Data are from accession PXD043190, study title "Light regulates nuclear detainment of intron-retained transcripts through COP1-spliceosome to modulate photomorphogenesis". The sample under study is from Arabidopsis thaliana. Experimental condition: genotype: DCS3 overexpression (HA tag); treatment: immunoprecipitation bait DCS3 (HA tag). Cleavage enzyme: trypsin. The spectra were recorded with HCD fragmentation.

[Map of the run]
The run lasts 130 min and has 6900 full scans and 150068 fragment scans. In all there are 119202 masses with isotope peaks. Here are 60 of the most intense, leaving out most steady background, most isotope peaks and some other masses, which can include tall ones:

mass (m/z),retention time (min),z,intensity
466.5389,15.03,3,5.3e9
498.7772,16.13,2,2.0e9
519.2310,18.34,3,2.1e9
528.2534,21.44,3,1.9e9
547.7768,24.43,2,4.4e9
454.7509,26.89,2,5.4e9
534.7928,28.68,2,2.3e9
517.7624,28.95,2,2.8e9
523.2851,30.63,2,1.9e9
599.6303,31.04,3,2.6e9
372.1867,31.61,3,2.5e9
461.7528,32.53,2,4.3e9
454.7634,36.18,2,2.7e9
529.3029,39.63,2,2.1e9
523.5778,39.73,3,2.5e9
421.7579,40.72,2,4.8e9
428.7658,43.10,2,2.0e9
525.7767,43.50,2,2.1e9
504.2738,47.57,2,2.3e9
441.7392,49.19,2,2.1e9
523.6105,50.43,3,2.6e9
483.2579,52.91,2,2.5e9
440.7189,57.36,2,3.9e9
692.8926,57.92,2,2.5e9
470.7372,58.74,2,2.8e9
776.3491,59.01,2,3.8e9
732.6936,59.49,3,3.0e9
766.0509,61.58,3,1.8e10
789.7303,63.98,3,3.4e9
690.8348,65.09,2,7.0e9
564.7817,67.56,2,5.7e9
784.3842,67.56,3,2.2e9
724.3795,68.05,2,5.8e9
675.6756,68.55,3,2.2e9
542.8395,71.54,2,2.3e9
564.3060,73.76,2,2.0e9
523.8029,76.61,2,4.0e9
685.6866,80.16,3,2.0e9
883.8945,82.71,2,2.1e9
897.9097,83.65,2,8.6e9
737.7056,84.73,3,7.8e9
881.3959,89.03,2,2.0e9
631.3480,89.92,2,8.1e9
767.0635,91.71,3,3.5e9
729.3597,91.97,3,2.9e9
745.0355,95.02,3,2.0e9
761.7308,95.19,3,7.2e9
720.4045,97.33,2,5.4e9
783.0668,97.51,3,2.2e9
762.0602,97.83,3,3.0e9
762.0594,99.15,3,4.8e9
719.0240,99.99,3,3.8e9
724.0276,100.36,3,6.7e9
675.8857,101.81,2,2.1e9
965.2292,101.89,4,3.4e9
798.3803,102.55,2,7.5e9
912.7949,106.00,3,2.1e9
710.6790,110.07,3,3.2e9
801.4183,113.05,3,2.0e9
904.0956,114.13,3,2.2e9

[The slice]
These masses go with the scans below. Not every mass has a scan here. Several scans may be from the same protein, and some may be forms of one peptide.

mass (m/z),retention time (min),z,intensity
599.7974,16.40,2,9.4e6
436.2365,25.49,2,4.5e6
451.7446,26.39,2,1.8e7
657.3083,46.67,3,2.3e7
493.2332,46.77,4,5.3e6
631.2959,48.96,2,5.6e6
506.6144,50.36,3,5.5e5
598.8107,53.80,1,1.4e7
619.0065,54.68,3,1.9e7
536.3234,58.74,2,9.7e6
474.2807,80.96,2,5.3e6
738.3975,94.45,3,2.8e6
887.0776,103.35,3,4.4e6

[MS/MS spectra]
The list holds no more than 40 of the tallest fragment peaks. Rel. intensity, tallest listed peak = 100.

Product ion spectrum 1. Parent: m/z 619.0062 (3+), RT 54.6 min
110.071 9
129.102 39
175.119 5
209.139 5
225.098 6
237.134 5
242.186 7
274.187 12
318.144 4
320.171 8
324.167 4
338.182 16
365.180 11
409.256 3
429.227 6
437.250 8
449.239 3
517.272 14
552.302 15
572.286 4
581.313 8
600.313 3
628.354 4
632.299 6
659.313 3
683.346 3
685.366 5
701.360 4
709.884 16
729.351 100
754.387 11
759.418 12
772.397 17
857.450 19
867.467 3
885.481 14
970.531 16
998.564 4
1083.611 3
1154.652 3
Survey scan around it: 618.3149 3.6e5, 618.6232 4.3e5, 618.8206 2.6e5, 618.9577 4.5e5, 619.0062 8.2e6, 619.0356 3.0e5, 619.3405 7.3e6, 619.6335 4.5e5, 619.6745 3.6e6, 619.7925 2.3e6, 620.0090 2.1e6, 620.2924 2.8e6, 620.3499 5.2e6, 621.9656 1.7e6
Potential peptides:
1. LSHVYTAILKPDNEVR (0.99)
Peak labels:
175.119	y1
274.187	y2
517.272	y4
632.299	y5
729.351	y6
365.180	y6++
857.450	y7
429.227	y7++
970.531	y8
1083.611	y9
1154.652	y10
628.354	y11++
709.884	y12++
759.418	y13++
552.302	y14+++
581.313	y15+++
338.182	b3
437.250	b4
600.313	b5
701.360	b6
772.397	b7
885.481	b8
998.564	b9
320.171	b3-H2O
683.346	b6-H2O
754.387	b7-H2O
867.467	b8-H2O
409.256	a4
209.139	internal HV-CO
225.098	internal SH
237.134	internal HV
242.186	internal LK
324.167	internal SHV
449.239	internal YTAI
110.071	imm(H)

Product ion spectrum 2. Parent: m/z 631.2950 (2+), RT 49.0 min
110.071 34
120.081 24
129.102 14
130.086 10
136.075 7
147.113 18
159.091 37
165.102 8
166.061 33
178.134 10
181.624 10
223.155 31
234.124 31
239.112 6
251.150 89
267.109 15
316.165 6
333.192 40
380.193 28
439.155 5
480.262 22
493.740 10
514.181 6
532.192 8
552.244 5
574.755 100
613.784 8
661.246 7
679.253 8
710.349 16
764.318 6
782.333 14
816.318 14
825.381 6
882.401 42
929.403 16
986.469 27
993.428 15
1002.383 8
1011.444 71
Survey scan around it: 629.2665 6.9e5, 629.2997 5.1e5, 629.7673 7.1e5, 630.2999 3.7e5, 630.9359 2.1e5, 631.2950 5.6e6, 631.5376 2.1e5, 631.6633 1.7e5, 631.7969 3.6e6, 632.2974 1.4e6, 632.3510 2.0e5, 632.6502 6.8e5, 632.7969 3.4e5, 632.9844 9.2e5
Potential peptides:
1. LHEGDTEFWK (0.99)
Peak labels:
147.113	y1
333.192	y2
480.262	y3
710.349	y5
825.381	y6
882.401	y7
1011.444	y8
574.755	y9++
251.150	b2
380.193	b3
552.244	b5
782.333	b7
929.403	b8
129.102	y1-H2O
130.086	y1-NH3
316.165	y2-NH3
993.428	y8-H2O
764.318	b7-H2O
223.155	a2
239.112	internal HE-CO
267.109	internal HE
439.155	internal HEGD
110.071	imm(H)
120.081	imm(F)
159.091	imm(W)

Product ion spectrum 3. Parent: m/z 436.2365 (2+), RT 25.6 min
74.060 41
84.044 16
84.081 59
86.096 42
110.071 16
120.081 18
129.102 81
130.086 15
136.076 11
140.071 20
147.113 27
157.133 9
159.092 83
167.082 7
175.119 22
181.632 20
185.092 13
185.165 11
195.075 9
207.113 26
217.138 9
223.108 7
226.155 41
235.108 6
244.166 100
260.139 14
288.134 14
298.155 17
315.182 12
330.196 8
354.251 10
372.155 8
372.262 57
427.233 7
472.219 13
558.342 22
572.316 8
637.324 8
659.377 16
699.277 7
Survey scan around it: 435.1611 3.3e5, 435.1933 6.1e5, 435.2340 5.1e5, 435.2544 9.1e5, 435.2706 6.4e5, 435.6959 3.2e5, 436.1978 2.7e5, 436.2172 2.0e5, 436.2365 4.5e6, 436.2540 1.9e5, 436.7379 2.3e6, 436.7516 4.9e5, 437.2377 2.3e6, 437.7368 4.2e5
Potential peptides:
1. [Gln->pyro-Glu]-QTTWKPK (0.99)
Peak labels:
147.113	y1
244.166	y2
372.262	y3
558.342	y4
659.377	y5
330.196	y5++
129.102	y1-H2O
130.086	y1-NH3
226.155	y2-H2O
354.251	y3-H2O
195.075	b2-H2O
84.044	a1
185.092	a2
427.233	prec-H2O++
260.139	internal TW-CO
288.134	internal TW
315.182	internal WK
74.060	imm(T)
84.081	imm(K-NH3)
159.092	imm(W)

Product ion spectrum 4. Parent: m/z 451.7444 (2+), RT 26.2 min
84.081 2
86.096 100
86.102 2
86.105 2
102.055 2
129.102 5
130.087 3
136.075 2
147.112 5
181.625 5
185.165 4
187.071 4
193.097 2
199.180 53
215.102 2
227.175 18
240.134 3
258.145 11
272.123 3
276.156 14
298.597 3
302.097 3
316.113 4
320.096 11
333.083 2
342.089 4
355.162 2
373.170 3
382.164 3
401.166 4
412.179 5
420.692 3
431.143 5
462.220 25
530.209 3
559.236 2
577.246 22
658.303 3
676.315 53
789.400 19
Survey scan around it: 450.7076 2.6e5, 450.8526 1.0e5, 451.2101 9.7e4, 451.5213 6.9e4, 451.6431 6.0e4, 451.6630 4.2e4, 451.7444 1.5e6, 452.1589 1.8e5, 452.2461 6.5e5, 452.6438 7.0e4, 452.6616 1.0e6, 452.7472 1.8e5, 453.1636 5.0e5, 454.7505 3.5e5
Potential peptides:
1. ILVDGEEK (0.99)
Peak labels:
147.112	y1
276.156	y2
462.220	y4
577.246	y5
676.315	y6
789.400	y7
227.175	b2
129.102	y1-H2O
130.087	y1-NH3
258.145	y2-H2O
559.236	y5-H2O
658.303	y6-H2O
199.180	a2
187.071	internal GE
215.102	internal VD
272.123	internal VDG
302.097	internal DGE
316.113	internal GEE
401.166	internal VDGE
431.143	internal DGEE
84.081	imm(K-NH3)
86.096	imm(L/I)
102.055	imm(E)

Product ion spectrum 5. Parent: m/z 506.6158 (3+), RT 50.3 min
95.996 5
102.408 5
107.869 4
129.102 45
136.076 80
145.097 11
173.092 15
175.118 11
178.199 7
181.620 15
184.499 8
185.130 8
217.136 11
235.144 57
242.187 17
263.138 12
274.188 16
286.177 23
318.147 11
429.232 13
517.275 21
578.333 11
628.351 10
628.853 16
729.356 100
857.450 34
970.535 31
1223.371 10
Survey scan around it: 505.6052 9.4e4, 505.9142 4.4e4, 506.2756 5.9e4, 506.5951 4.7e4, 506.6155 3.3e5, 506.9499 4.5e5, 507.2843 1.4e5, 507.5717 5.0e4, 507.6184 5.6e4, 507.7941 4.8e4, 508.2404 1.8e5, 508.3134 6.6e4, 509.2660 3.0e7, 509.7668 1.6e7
Compared with scan 1, this peptide measures about 337.17 Da lighter. The peaks in common include that scan's y1, y2, y4, y6, y7, y7++, y8 and y11++. Shifted by that mass: that scan's b5 to 263.138 (b2 here).
Potential peptides:
1. VYTAILKPDNEVR (0.99)
Peak labels:
175.118	y1
274.188	y2
517.275	y4
729.356	y6
857.450	y7
429.232	y7++
970.535	y8
628.351	y11++
263.138	b2
235.144	a2
145.097	internal TA-CO
173.092	internal TA
185.130	internal AI
242.187	internal LK
286.177	internal TAI
136.076	imm(Y)

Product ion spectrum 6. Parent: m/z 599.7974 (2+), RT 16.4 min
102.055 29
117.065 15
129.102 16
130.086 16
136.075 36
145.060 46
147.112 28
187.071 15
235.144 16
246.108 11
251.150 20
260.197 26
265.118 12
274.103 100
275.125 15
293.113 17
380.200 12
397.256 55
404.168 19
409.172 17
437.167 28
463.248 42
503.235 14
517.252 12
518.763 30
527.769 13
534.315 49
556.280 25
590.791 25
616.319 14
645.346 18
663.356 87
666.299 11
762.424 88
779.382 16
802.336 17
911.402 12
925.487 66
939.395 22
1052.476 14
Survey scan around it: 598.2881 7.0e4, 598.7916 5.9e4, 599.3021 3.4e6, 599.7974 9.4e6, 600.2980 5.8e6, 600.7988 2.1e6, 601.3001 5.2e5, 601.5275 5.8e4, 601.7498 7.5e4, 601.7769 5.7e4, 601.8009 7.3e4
Potential peptides:
1. SGEYVEHHLK (0.99)
Peak labels:
147.112	y1
260.197	y2
397.256	y3
534.315	y4
663.356	y5
762.424	y6
925.487	y7
463.248	y7++
527.769	y8++
556.280	y9++
145.060	b2
274.103	b3
437.167	b4
802.336	b7
939.395	b8
1052.476	b9
129.102	y1-H2O
130.086	y1-NH3
645.346	y5-H2O
518.763	y8-H2O++
117.065	a2
246.108	a3
409.172	a4
911.402	a8
590.791	prec-H2O++
187.071	internal GE
251.150	internal HL
265.118	internal EY-CO
275.125	internal HH
293.113	internal EY
404.168	internal EHH
503.235	internal VEHH
517.252	internal EHHL
102.055	imm(E)
136.075	imm(Y)

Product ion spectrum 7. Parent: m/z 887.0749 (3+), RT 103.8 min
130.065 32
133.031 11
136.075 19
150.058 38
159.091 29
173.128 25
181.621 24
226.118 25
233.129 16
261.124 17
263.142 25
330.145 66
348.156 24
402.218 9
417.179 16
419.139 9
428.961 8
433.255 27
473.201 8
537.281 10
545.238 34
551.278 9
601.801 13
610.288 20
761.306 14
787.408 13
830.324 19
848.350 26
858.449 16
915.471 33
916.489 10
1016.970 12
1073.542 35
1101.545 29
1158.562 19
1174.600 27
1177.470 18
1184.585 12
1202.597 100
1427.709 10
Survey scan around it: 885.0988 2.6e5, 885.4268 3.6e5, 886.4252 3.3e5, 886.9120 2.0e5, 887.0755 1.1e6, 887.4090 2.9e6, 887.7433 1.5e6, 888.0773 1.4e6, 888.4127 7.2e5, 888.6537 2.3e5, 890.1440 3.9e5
Potential peptides:
1. YLRPQEAGWTPQGFDSESPYSIM (0.90)
Peak labels:
150.058	y1
263.142	y2
610.288	y5
433.255	b3
787.408	b6
858.449	b7
915.471	b8
1101.545	b9
551.278	b9++
1202.597	b10
601.801	b10++
1427.709	b12
1184.585	b10-H2O
1174.600	a10
226.118	internal PQ
233.129	internal PY-CO
261.124	internal PY
330.145	internal SPY-H2O
348.156	internal SPY
419.139	internal DSES
545.238	internal PQGFD
136.075	imm(Y)
159.091	imm(W)

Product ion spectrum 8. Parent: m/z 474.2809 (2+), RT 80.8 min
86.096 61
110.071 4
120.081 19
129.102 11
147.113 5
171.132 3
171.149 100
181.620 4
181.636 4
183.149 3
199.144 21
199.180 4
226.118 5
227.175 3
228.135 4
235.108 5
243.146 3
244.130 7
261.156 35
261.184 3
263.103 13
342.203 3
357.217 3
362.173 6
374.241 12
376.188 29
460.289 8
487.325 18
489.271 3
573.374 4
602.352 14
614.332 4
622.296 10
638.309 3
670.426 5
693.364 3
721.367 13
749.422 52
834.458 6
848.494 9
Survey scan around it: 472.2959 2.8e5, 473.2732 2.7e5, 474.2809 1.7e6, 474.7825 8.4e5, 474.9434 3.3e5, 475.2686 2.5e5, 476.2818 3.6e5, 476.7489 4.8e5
Potential peptides:
1. VVFDLLNK (0.99)
Peak labels:
147.113	y1
261.156	y2
374.241	y3
487.325	y4
602.352	y5
749.422	y6
848.494	y7
199.144	b2
129.102	y1-H2O
243.146	y2-H2O
244.130	y2-NH3
357.217	y3-NH3
171.149	a2
199.180	internal LL-CO
227.175	internal LL
228.135	internal LN
235.108	internal FD-CO
263.103	internal FD
342.203	internal DLL
362.173	internal VFD
376.188	internal FDL
489.271	internal FDLL
86.096	imm(L/I)
120.081	imm(F)

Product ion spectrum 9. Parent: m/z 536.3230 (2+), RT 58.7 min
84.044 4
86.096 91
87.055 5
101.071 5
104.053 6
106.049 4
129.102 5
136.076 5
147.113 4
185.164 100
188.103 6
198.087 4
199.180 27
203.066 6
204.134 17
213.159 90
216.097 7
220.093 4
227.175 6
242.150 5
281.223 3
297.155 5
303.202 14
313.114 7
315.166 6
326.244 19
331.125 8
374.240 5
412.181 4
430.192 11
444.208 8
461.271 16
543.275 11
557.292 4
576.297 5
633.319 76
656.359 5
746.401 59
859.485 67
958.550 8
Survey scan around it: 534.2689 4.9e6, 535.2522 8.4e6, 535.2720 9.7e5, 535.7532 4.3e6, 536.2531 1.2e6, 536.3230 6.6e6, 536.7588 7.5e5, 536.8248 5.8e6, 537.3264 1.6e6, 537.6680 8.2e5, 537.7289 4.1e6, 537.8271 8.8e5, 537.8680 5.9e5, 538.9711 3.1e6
Potential peptides:
1. IVLIGDSAVGK (0.50)
2. IVIIGDSAVGK (0.50)
The sequence fits with Ile and with Leu.
Peak labels for the first candidate:
147.113	y1
204.134	y2
303.202	y3
374.240	y4
461.271	y5
576.297	y6
633.319	y7
746.401	y8
859.485	y9
958.550	y10
213.159	b2
326.244	b3
129.102	y1-H2O
185.164	a2
199.180	internal LI-CO
203.066	internal DS
227.175	internal LI
315.166	internal SAVG
331.125	internal GDSA
86.096	imm(L/I)

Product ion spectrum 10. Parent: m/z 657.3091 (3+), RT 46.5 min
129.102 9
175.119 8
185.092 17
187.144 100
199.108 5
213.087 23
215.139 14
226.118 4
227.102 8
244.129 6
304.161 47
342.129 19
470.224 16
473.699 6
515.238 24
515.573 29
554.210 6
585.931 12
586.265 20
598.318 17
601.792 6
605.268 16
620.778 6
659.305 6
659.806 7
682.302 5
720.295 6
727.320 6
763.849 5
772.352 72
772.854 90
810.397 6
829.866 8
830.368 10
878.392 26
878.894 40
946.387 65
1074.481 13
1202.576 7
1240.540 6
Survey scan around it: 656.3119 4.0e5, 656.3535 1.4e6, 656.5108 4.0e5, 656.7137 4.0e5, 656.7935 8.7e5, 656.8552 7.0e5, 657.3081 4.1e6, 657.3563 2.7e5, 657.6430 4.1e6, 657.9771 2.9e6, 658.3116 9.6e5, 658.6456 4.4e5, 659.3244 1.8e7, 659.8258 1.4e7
Potential peptides:
1. TIPDPEDKKPEDWDER (0.99)
Peak labels:
175.119	y1
304.161	y2
605.268	y4
720.295	y5
946.387	y7
473.699	y7++
1074.481	y8
1202.576	y9
601.792	y9++
659.305	y10++
772.352	y12++
829.866	y13++
878.392	y14++
585.931	y14+++
215.139	b2
187.144	a2
185.092	internal PD-CO
199.108	internal PE-CO
213.087	internal PD
227.102	internal PE
244.129	internal DK
342.129	internal DPE
470.224	internal PEDK
554.210	internal PDPED
598.318	internal PEDKK
682.302	internal PDPEDK
586.265	y14+++ isotope
659.806	y10++ isotope
772.854	y12++ isotope
830.368	y13++ isotope
878.894	y14++ isotope

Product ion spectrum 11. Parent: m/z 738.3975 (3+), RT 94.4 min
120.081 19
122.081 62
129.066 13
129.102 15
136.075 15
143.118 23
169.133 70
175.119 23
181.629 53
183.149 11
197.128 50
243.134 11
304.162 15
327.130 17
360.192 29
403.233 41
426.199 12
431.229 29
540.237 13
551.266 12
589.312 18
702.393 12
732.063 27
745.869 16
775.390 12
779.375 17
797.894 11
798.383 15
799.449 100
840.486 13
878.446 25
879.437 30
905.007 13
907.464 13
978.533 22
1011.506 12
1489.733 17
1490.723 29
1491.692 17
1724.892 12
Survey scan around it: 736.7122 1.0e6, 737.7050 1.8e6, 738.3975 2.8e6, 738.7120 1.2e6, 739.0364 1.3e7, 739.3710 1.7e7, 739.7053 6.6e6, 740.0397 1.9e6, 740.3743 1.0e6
Potential peptides: no peptide assigned

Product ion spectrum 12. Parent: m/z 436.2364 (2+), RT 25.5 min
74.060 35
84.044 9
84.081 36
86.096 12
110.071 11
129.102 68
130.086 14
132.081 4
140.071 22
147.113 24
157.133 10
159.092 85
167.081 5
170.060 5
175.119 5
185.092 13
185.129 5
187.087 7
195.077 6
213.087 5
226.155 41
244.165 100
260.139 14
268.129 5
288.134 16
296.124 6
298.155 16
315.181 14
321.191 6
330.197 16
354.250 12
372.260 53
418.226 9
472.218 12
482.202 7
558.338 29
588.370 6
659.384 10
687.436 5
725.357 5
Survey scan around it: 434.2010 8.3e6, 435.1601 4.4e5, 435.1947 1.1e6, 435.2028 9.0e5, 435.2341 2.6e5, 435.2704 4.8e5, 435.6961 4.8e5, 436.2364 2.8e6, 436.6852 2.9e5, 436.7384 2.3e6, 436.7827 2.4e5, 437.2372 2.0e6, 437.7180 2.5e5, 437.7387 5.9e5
Same precursor as scan 3 and at about the same time. The peaks in common include that scan's y1, y2, y3, y4, y5 and y5++.
Potential peptides:
1. [Gln->pyro-Glu]-QTTWKPK (0.99)
Peak labels:
147.113	y1
244.165	y2
372.260	y3
558.338	y4
659.384	y5
330.197	y5++
213.087	b2
725.357	b6
129.102	y1-H2O
130.086	y1-NH3
226.155	y2-H2O
354.250	y3-H2O
321.191	y5-H2O++
195.077	b2-H2O
296.124	b3-H2O
482.202	b4-H2O
84.044	a1
185.092	a2
260.139	internal TW-CO
288.134	internal TW
315.181	internal WK
74.060	imm(T)
84.081	imm(K-NH3)
159.092	imm(W)

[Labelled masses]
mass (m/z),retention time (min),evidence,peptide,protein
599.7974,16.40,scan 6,SGEYVEHHLK,CNX1
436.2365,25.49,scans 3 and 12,[Gln->pyro-Glu]-QTTWKPK,CNX1
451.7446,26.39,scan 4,ILVDGEEK,CNX1 (or a close relative)
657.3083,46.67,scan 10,TIPDPEDKKPEDWDER,CNX1 (or a close relative)
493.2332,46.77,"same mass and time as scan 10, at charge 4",TIPDPEDKKPEDWDER,CNX1 (or a close relative)
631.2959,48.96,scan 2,LHEGDTEFWK,T6K12.12
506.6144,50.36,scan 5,VYTAILKPDNEVR,CNX1
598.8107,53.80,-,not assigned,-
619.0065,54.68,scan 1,LSHVYTAILKPDNEVR,CNX1
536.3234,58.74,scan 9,IVLIGDSAVGK (I or L uncertain),RABA5C (or a close relative)
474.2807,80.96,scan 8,VVFDLLNK,CNX1
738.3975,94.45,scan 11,not assigned,-
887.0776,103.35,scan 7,YLRPQEAGWTPQGFDSESPYSIM,CNX1

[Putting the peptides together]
- Scans 1, 3, 4, 5, 6, 7, 8, 10 and 12: 8 peptides of Calnexin homolog 1 (CNX1, P29402). These scans cover residues 115-137, 160-169, 179-202, 222-237, 398-404 and 431-438 of its 530 residues. 2 of the peptides could also come from a close relative.